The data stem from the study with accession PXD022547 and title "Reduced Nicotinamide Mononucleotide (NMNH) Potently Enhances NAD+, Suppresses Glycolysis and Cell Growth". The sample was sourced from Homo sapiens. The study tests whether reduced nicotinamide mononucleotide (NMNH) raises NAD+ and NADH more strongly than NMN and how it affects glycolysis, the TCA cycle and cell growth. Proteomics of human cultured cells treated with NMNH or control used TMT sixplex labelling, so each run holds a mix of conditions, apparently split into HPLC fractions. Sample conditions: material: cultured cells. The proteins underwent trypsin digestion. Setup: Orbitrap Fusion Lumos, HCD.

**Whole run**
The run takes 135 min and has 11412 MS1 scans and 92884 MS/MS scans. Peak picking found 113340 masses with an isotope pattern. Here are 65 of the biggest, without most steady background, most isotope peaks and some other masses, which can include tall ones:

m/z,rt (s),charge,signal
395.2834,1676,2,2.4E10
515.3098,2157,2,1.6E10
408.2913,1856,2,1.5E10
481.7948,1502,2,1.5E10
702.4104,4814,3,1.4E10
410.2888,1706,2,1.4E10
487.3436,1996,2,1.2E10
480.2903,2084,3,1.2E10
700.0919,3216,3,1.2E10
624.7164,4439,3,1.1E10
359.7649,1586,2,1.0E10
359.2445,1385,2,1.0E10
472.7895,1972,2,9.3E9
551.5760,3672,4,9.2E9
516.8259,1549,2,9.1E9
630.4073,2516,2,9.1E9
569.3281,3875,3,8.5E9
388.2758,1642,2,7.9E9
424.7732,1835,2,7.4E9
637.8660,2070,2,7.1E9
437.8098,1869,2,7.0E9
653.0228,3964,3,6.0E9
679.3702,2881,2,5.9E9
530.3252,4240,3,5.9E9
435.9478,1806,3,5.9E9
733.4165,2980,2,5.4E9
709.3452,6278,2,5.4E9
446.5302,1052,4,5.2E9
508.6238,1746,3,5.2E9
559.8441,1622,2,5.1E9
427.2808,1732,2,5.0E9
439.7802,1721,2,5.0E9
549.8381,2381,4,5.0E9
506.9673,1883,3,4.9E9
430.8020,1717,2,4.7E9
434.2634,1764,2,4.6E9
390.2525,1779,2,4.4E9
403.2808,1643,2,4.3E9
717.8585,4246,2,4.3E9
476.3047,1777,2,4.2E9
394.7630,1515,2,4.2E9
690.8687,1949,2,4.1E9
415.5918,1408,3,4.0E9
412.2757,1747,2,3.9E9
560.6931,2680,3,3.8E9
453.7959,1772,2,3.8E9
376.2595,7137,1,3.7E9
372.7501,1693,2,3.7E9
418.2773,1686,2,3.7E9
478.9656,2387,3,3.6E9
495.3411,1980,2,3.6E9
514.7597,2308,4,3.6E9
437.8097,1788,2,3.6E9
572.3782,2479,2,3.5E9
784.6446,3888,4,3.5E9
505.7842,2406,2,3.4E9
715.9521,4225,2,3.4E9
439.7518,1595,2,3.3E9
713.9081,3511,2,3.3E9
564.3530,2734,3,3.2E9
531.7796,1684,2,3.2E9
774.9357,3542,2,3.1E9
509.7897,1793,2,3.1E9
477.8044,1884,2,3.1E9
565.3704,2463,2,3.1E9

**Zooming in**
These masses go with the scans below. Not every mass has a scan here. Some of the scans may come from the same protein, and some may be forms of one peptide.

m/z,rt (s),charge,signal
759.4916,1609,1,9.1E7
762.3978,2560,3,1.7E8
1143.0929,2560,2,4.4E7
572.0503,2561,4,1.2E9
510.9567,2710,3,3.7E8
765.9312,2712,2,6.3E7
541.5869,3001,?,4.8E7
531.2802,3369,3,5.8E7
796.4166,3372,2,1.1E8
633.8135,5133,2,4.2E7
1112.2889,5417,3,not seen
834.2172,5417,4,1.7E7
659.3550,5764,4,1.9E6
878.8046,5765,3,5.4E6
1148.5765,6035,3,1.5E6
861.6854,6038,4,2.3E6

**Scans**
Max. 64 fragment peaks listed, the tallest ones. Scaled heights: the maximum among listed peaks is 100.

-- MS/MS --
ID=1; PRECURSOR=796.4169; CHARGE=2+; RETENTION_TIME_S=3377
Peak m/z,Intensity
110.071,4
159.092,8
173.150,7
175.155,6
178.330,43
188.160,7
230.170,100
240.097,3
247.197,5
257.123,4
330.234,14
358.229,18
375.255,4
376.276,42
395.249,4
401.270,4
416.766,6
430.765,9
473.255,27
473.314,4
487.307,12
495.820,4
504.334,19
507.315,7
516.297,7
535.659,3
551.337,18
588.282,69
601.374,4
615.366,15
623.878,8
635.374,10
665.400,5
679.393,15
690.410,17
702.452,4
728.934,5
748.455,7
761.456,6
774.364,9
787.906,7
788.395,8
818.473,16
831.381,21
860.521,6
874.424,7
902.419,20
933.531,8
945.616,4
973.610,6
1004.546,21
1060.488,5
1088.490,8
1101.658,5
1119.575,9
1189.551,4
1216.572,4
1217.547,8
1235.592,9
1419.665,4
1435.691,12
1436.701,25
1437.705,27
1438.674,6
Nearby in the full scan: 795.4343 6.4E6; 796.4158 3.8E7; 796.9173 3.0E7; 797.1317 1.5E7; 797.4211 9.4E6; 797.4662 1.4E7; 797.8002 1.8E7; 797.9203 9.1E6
Marked peaks:
  159.09 Imm-W
  230.17 intact tag
  330.23 a1
  358.23 b1
  376.28 y1
  473.26 b2
  487.31 y2-NH3
  504.33 y2
  588.28 b3
  690.41 y3
  761.46 y4
  774.36 b4
  787.91 prec-NH3++
  818.47 y5
  831.38 b5
  874.42 a6
  902.42 b6
  1004.55 y6
  1088.49 b7
  1119.58 y7
Best candidate: (+229.16)-QDDWGAWQK(+229.16)
Probability correct: 99%
From: Alpha-enolase (ENO1, P06733)

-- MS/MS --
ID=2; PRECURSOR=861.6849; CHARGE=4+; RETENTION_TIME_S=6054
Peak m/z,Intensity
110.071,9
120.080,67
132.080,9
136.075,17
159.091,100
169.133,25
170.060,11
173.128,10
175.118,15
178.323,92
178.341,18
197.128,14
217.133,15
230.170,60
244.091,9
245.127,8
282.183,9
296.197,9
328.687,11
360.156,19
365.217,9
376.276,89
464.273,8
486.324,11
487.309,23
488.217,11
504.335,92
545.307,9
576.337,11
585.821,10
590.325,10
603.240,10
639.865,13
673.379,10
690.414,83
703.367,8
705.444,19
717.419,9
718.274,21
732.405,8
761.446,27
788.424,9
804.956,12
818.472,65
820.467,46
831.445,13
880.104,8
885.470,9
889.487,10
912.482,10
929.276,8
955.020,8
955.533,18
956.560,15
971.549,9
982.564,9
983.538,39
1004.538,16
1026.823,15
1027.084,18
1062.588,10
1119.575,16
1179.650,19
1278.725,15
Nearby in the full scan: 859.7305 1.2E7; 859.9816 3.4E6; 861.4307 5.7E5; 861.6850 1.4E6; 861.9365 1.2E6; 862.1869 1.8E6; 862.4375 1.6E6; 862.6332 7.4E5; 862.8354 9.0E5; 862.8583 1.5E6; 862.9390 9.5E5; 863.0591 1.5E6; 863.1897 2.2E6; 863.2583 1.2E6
Relative to scan 1, the neutral mass is about 1851.89 Da heavier. Shared peaks include that scan's y1, y2, y3, y4, y5, y6 and y7.
Marked peaks:
  120.08 Imm-F
  136.08 Imm-Y
  159.09 Imm-W
  169.13 int(PV-CO)
  197.13 int(PV)
  217.13 int(PF-CO)
  230.17 intact tag
  244.09 int(DQ)
  245.13 int(PF)
  296.20 int(PVV)
  360.16 int(DPF)
  376.28 y1
  486.32 y2-H2O
  487.31 y2-NH3
  504.34 y2
  590.33 b8++
  603.24 int(PFDQD)
  639.87 b9++
  673.38 y3-NH3
  690.41 y3
  705.44 b4
  761.45 y4
  818.47 y5
  820.47 b5
  983.54 b6
  1004.54 y6
  1062.59 b7-H2O
  1119.58 y7
  1179.65 b8
  1278.73 b9
Best candidate: SFIK(+229.16)DYPVVSIEDPFDQDDWGAWQK(+229.16)
Probability correct: 99%
From: Alpha-enolase (ENO1, P06733)

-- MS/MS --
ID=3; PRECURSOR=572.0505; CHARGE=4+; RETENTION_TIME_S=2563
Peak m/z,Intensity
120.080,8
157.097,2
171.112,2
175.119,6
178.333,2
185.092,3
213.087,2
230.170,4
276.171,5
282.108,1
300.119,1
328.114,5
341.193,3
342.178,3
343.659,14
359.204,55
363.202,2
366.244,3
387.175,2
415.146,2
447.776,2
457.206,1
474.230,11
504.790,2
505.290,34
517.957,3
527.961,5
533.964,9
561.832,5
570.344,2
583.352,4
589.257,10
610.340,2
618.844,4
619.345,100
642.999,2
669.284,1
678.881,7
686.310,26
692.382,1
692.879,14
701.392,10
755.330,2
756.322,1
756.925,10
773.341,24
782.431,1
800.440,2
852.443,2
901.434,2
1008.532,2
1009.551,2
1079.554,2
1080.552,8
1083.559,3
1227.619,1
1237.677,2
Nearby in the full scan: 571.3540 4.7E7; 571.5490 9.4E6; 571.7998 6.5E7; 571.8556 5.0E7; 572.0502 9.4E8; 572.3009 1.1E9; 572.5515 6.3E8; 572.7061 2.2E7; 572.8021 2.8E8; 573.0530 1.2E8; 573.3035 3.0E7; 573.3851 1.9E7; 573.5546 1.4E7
Marked peaks:
  120.08 Imm-F
  157.10 int(SP-CO)
  175.12 y1
  185.09 int(SP)
  213.09 int(PD)
  230.17 intact tag
  282.11 int(SPD-H2O)
  300.12 int(SPD)
  328.11 int(PDD)
  341.19 y3-H2O
  342.18 y3-NH3
  343.66 y6++
  359.20 y3
  387.18 y7++
  415.15 int(SPDD)
  457.21 y4-NH3
  474.23 y4
  533.96 b10+++
  589.26 y5
  643.00 b13+++
  669.28 y6-NH3
  686.31 y6
  755.33 y7-H2O
  756.32 y7-NH3
  756.93 b9++
  773.34 y7
  800.44 b10++
Best candidate: SGK(+229.16)YDLDFK(+229.16)SPDDPSR
Probability correct: 90%
From: Alpha-enolase (ENO1, P06733)

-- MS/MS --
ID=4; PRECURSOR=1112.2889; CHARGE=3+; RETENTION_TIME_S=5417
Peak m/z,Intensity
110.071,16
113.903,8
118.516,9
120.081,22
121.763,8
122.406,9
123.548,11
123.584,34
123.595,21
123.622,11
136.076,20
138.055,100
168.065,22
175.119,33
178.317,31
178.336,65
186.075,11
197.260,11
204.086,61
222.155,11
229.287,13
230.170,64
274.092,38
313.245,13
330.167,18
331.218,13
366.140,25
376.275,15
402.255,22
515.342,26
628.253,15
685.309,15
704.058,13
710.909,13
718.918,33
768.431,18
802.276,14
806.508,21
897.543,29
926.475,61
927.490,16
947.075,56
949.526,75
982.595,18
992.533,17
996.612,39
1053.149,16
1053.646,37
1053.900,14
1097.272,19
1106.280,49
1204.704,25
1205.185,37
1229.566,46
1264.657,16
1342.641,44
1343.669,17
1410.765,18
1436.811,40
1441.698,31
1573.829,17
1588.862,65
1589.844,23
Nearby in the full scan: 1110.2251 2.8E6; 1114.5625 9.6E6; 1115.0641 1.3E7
Marked peaks:
  120.08 Imm-F
  136.08 Imm-Y
  175.12 y1
  230.17 intact tag
  331.22 b1
  402.26 b2
  515.34 b3
  718.92 b10++
  897.54 b11++
  926.48 y8
  947.08 b12++
  949.53 y15++
  996.61 b13++
  1053.15 b14++
  1053.65 b14++ iso1
  1106.28 prec-NH3+++
  1204.70 b17++
  1229.57 y11
  1342.64 y12
  1436.81 b10
  1441.70 y13
Best candidate: (+229.16)-TAIGK(+229.16)AGYTDK(+229.16)VVIGMDVAASEFFR selected as M+1
Probability correct: 90%
From: Alpha-enolase (ENO1, P06733)

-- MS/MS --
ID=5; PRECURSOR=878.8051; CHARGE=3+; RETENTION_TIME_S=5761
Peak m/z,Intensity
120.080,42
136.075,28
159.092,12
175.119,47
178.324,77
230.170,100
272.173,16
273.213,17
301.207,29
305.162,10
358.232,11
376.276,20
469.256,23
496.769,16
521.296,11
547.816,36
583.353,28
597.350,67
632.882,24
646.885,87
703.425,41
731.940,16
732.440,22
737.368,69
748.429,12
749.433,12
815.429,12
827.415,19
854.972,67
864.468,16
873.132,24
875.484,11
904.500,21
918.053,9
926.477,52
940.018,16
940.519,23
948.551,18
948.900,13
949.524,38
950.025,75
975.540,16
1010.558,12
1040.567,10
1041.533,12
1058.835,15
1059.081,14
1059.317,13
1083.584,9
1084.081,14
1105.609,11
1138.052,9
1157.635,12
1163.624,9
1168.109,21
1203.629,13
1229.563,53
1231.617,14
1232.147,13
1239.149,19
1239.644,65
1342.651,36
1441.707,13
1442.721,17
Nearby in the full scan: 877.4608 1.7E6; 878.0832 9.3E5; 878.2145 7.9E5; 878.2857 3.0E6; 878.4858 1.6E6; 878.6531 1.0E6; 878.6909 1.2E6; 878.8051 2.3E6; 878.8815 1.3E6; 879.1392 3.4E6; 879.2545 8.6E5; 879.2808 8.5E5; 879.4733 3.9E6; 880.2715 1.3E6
Marked peaks:
  120.08 Imm-F
  136.08 Imm-Y
  175.12 y1
  230.17 intact tag
  273.21 a1
  301.21 b1
  305.16 y2-NH3
  358.23 b2
  469.26 y3
  521.30 b3
  547.82 b6++
  597.35 b7++
  646.89 b8++
  703.43 b9++
  731.94 b10++
  732.44 b10++ iso1
  737.37 b5
  827.42 y7
  854.97 b12++
  873.13 prec-NH3+++
  904.50 b13++
  926.48 y8
  940.02 b14++
  940.52 y15-H2O++
  949.52 y15++
  950.03 y15++ iso1
  975.54 b15++
  1010.56 b16-NH3++
  1083.58 b17++
  1084.08 b17++ iso1
  1229.56 y11
  1342.65 y12
  1441.71 y13
  1442.72 y13 iso1
Best candidate: (+229.16)-AGYTDK(+229.16)VVIGMDVAASEFFR
Probability correct: 99%
From: Alpha-enolase (ENO1, P06733)

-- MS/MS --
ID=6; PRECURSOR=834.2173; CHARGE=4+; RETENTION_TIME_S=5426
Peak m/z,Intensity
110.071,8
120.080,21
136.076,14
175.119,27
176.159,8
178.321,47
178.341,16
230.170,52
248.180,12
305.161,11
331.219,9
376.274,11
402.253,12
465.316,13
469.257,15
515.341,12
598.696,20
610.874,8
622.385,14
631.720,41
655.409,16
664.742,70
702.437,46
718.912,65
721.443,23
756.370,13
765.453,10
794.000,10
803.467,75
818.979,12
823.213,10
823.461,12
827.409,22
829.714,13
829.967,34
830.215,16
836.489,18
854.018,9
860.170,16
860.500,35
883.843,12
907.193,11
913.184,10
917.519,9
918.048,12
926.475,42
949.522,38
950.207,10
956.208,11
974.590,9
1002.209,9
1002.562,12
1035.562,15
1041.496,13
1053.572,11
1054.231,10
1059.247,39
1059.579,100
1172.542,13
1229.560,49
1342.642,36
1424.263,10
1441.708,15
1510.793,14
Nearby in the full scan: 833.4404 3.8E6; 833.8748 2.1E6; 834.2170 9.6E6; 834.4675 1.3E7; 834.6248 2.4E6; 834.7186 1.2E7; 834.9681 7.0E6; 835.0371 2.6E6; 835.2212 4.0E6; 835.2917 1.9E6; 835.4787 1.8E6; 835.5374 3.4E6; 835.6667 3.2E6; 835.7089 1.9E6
Against scan 5, the neutral mass is about 699.45 Da heavier. The peaks in common include that scan's y1, y3, y7, y8, y11, y12, y13 and y15++.
Marked peaks:
  120.08 Imm-F
  136.08 Imm-Y
  175.12 y1
  230.17 intact tag
  305.16 y2-NH3
  331.22 b1
  402.25 b2
  465.32 b5++
  469.26 y3
  515.34 b3
  598.70 b11+++
  610.87 b8++
  631.72 b12+++
  664.74 b13+++
  702.44 b14+++
  718.91 b10++
  721.44 b15+++
  756.37 y6
  803.47 b17+++
  827.41 y7
  829.71 prec-H2O++++
  829.97 prec-NH3++++
  830.22 prec-NH3++++ iso1
  836.49 b18+++
  860.17 b19+++
  860.50 b19+++ iso1
  883.84 b20+++
  926.48 y8
  949.52 y15++
  1041.50 y9
  1172.54 y10
  1229.56 y11
  1342.64 y12
  1441.71 y13
Best candidate: (+229.16)-TAIGK(+229.16)AGYTDK(+229.16)VVIGMDVAASEFFR
Probability correct: 99%
From: Alpha-enolase (ENO1, P06733)

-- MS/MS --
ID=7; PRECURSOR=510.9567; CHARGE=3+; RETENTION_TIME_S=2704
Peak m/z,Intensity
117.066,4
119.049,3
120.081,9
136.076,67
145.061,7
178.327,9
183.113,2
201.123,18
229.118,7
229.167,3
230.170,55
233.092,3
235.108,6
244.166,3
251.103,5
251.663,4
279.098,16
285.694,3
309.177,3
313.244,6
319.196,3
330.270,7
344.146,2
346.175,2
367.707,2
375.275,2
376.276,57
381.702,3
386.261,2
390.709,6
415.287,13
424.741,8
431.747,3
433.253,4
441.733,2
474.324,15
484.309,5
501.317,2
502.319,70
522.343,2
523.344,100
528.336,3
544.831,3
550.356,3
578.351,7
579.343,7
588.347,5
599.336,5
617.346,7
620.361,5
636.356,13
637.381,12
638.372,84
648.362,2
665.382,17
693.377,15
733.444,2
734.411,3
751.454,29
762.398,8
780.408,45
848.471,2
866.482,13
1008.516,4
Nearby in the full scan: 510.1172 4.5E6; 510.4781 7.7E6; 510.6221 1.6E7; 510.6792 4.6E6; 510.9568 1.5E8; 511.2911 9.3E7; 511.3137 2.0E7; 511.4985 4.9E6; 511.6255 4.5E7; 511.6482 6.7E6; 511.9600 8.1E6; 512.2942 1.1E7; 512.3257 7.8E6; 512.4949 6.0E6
Marked peaks:
  117.07 a2
  120.08 Imm-F
  136.08 Imm-Y
  145.06 b2
  201.12 int(DL-CO)
  229.12 int(DL)
  230.17 intact tag
  251.10 int(YD-CO)
  251.66 b3++
  279.10 int(YD)
  344.15 int(DLD)
  376.28 y1
  381.70 b5-H2O++
  390.71 b5++
  415.29 int(GK(+229.16))
  424.74 y5-H2O++
  474.32 a3
  484.31 b3-H2O
  502.32 b3
  523.34 y2
  578.35 int(GK(+229.16)Y)
  620.36 y3-H2O
  636.36 int(K(+229.16)YD)
  638.37 y3
  648.36 b4-NH3
  665.38 b4
  693.38 int(GK(+229.16)YD)
  733.44 y4-H2O
  751.45 y4
  762.40 b5-H2O
  780.41 b5
  848.47 y5-H2O
  866.48 y5
  1008.52 b7
Best candidate: SGK(+229.16)YDLDFK(+229.16)
Probability correct: 99%
From: Alpha-enolase (ENO1, P06733)

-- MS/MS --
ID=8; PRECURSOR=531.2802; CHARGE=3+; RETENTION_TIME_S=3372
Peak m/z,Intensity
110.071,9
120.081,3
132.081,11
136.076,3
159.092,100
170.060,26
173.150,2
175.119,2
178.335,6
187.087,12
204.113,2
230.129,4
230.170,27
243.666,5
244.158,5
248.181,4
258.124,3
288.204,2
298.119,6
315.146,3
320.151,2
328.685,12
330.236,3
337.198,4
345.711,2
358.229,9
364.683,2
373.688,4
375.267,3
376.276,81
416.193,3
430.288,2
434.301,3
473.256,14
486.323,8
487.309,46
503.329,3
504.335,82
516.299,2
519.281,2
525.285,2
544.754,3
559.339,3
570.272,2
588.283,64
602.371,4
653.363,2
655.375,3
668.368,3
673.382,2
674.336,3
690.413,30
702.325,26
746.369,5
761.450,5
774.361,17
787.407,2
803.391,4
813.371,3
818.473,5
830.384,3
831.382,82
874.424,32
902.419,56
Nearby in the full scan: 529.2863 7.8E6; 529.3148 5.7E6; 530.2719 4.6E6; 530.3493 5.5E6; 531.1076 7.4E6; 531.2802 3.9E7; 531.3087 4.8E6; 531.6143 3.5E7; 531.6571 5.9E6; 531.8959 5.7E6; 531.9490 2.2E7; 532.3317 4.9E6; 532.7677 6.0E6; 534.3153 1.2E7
Same neutral mass as scan 1, in a different charge state and at about the same time. Shared peaks include that scan's b4, b5, b6, y1, y2, y3, y4 and y5.
Marked peaks:
  159.09 Imm-W
  230.13 int(AW-CO)
  230.17 intact tag
  244.16 y2-NH3++
  258.12 int(AW)
  315.15 int(WQ)
  330.24 a1
  337.20 y3-NH3++
  345.71 y3++
  358.23 b1
  376.28 y1
  473.26 b2
  486.32 y2-H2O
  487.31 y2-NH3
  504.34 y2
  570.27 b3-H2O
  588.28 b3
  673.38 y3-NH3
  690.41 y3
  746.37 a4
  761.45 y4
  774.36 b4
  803.39 a5
  813.37 b5-H2O
  818.47 y5
  831.38 b5
  874.42 a6
  902.42 b6
Best candidate: (+229.16)-QDDWGAWQK(+229.16)
Probability correct: 99%
From: Alpha-enolase (ENO1, P06733)

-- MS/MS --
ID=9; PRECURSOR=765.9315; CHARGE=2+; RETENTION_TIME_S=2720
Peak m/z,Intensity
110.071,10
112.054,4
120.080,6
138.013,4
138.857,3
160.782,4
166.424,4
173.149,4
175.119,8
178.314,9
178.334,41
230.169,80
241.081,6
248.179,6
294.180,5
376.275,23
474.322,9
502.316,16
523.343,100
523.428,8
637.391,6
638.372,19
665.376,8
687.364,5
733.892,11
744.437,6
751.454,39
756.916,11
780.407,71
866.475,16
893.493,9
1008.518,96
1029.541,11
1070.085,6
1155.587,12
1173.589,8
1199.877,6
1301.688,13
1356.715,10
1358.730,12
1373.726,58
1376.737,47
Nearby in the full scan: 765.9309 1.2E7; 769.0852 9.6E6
Same neutral mass as scan 7, in a different charge state and at about the same time. The peaks in common include that scan's b4, b5, b7, y1, y2, y3, y4 and y5.
Marked peaks:
  120.08 Imm-F
  230.17 intact tag
  376.28 y1
  474.32 a3
  502.32 b3
  523.34 y2
  638.37 y3
  665.38 b4
  751.45 y4
  780.41 b5
  866.48 y5
  893.49 b6
  1008.52 b7
  1029.54 y6
  1155.59 b8
Best candidate: SGK(+229.16)YDLDFK(+229.16)
Probability correct: 99%
From: Alpha-enolase (ENO1, P06733)

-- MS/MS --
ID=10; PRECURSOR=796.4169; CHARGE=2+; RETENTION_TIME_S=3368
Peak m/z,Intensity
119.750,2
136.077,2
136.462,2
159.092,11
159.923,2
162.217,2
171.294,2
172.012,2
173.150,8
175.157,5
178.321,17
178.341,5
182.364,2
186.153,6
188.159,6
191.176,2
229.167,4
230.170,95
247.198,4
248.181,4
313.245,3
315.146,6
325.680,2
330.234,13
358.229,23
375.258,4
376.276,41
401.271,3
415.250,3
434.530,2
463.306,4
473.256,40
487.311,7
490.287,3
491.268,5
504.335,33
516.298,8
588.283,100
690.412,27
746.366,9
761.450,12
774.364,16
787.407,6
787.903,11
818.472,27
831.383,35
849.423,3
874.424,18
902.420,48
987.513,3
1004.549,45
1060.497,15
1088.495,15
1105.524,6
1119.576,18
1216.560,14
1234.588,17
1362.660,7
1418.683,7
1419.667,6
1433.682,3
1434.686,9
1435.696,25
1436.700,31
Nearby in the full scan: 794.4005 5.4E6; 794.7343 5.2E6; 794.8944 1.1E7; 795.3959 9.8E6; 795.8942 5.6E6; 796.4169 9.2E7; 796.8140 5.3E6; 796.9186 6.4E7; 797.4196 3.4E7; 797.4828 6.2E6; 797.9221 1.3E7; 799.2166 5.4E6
The same precursor as scan 1 and at about the same time. Shared peaks include that scan's b7, y1, y2, y3, y4, y5, y6 and y7.
Marked peaks:
  159.09 Imm-W
  230.17 intact tag
  315.15 int(WQ)
  330.23 a1
  358.23 b1
  376.28 y1
  473.26 b2
  487.31 y2-NH3
  504.34 y2
  588.28 b3
  690.41 y3
  746.37 a4
  761.45 y4
  774.36 b4
  787.41 prec-H2O++
  787.90 prec-NH3++
  818.47 y5
  831.38 b5
  874.42 a6
  902.42 b6
  987.51 y6-NH3
  1004.55 y6
  1088.50 b7
  1119.58 y7
  1216.56 b8
Best candidate: (+229.16)-QDDWGAWQK(+229.16)
Probability correct: 99%
From: Alpha-enolase (ENO1, P06733)

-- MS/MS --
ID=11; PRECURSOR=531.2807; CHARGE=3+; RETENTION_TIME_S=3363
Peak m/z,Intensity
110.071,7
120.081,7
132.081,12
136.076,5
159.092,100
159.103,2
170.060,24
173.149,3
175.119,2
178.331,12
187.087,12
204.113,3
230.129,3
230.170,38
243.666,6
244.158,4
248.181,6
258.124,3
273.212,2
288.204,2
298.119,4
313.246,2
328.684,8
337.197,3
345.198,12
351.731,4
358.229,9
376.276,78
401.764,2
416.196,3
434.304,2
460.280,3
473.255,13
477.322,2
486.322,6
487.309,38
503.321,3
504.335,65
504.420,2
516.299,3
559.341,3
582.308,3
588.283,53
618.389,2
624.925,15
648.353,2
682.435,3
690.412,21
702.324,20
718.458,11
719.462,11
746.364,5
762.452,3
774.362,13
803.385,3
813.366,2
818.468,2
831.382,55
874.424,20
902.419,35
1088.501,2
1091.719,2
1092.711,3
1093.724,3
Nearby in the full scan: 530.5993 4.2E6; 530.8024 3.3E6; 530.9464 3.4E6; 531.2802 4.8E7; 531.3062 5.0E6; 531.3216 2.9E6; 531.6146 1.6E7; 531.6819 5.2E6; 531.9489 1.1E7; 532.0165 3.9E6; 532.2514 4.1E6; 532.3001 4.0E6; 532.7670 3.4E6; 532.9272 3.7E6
Same neutral mass as scan 1, at another charge and at about the same time. Recurring here: scan 1's b4, b5, b6, b7, y1, y2, y3 and y5.
Marked peaks:
  159.09 Imm-W
  230.13 int(AW-CO)
  230.17 intact tag
  244.16 y2-NH3++
  258.12 int(AW)
  337.20 y3-NH3++
  358.23 b1
  376.28 y1
  473.26 b2
  486.32 y2-H2O
  487.31 y2-NH3
  504.34 y2
  588.28 b3
  690.41 y3
  746.36 a4
  774.36 b4
  803.39 a5
  813.37 b5-H2O
  818.47 y5
  831.38 b5
  874.42 a6
  902.42 b6
  1088.50 b7
Best candidate: (+229.16)-QDDWGAWQK(+229.16)
Probability correct: 99%
From: Alpha-enolase (ENO1, P06733)

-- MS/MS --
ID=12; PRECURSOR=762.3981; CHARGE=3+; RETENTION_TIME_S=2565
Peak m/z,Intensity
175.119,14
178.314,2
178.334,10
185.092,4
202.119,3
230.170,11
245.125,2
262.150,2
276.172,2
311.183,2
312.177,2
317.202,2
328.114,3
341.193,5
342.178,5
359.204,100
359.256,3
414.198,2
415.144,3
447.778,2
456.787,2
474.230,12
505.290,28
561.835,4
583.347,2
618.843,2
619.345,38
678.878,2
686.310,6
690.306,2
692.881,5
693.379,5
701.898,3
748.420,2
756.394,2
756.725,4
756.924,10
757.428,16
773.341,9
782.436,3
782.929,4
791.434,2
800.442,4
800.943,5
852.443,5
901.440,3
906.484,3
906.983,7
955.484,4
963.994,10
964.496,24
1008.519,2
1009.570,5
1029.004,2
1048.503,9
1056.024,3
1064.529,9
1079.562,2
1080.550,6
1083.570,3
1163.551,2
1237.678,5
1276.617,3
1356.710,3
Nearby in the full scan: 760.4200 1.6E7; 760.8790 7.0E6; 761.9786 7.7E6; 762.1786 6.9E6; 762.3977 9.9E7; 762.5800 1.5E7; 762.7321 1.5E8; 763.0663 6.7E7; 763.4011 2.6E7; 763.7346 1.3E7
Same neutral mass as scan 3, at another charge and at about the same time. Shared peaks include scan 3's b9++, b10++, y1, y3, y4, y6 and y7.
Marked peaks:
  175.12 y1
  185.09 int(SP)
  230.17 intact tag
  245.13 y2-NH3
  262.15 y2
  328.11 int(PDD)
  341.19 y3-H2O
  342.18 y3-NH3
  359.20 y3
  415.14 int(SPDD)
  474.23 y4
  686.31 y6
  693.38 int(GK(+229.16)YD)
  756.39 prec-H2O+++
  756.73 prec-NH3+++
  756.92 b9++
  757.43 b9++ iso1
  773.34 y7
  791.43 b10-H2O++
  800.44 b10++
  800.94 b10++ iso1
  906.48 b12++
  906.98 b12++ iso1
  955.48 b13-NH3++
  963.99 b13++
  1008.52 b7
Best candidate: SGK(+229.16)YDLDFK(+229.16)SPDDPSR
Probability correct: 90%
From: Alpha-enolase (ENO1, P06733)

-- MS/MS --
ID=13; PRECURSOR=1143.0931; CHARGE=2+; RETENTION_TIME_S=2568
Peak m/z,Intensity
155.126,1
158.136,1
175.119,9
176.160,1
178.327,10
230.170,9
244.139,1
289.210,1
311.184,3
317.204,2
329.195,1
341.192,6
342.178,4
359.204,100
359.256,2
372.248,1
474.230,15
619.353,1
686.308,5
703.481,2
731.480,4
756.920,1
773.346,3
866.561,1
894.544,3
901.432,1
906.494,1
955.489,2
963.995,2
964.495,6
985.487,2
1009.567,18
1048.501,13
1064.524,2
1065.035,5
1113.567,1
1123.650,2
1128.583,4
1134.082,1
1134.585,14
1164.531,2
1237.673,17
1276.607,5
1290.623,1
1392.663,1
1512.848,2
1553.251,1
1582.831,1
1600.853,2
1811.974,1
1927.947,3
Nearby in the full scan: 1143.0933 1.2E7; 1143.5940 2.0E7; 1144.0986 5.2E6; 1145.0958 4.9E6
The same neutral mass as scan 12, at another charge and at about the same time. The peaks in common include scan 12's b9++, b12++, b13++, y1, y3, y4, y6 and y7.
Marked peaks:
  175.12 y1
  230.17 intact tag
  244.14 y2-H2O
  341.19 y3-H2O
  342.18 y3-NH3
  359.20 y3
  474.23 y4
  686.31 y6
  756.92 b9++
  773.35 y7
  906.49 b12++
  955.49 b13-NH3++
  964.00 b13++
  1113.57 y8-NH3
  1134.08 prec-H2O++
  1134.59 prec-NH3++
  1512.85 b9
  1582.83 b10-NH3
  1811.97 b12
Best candidate: SGK(+229.16)YDLDFK(+229.16)SPDDPSR
Probability correct: 75%
From: Alpha-enolase (ENO1, P06733), if the peptide is right

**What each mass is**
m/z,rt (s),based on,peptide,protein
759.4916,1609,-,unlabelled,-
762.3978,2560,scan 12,SGK(+229.16)YDLDFK(+229.16)SPDDPSR,ENO1
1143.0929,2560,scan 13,SGK(+229.16)YDLDFK(+229.16)SPDDPSR (uncertain),"ENO1, if the peptide is right"
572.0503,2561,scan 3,SGK(+229.16)YDLDFK(+229.16)SPDDPSR,ENO1
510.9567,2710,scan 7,SGK(+229.16)YDLDFK(+229.16),ENO1
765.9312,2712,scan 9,SGK(+229.16)YDLDFK(+229.16),ENO1
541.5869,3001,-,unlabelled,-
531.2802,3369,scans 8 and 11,(+229.16)-QDDWGAWQK(+229.16),ENO1
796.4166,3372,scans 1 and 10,(+229.16)-QDDWGAWQK(+229.16),ENO1
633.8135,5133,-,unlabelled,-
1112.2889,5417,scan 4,(+229.16)-TAIGK(+229.16)AGYTDK(+229.16)VVIGMDVAASEFFR selected as M+1,ENO1
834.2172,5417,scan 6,(+229.16)-TAIGK(+229.16)AGYTDK(+229.16)VVIGMDVAASEFFR,ENO1
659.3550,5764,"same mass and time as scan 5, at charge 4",(+229.16)-AGYTDK(+229.16)VVIGMDVAASEFFR,ENO1
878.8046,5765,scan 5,(+229.16)-AGYTDK(+229.16)VVIGMDVAASEFFR,ENO1
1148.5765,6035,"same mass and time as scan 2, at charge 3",SFIK(+229.16)DYPVVSIEDPFDQDDWGAWQK(+229.16),ENO1
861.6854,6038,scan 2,SFIK(+229.16)DYPVVSIEDPFDQDDWGAWQK(+229.16),ENO1

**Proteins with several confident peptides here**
- Scans 1, 2, 3, 4, 5, 6, 7, 8, 9, 10, 11 and 12: 6 peptides of Alpha-enolase (ENO1, P06733). These scans cover residues 229-269 and 282-306 of its 434 residues. Scan 13 may belong here too.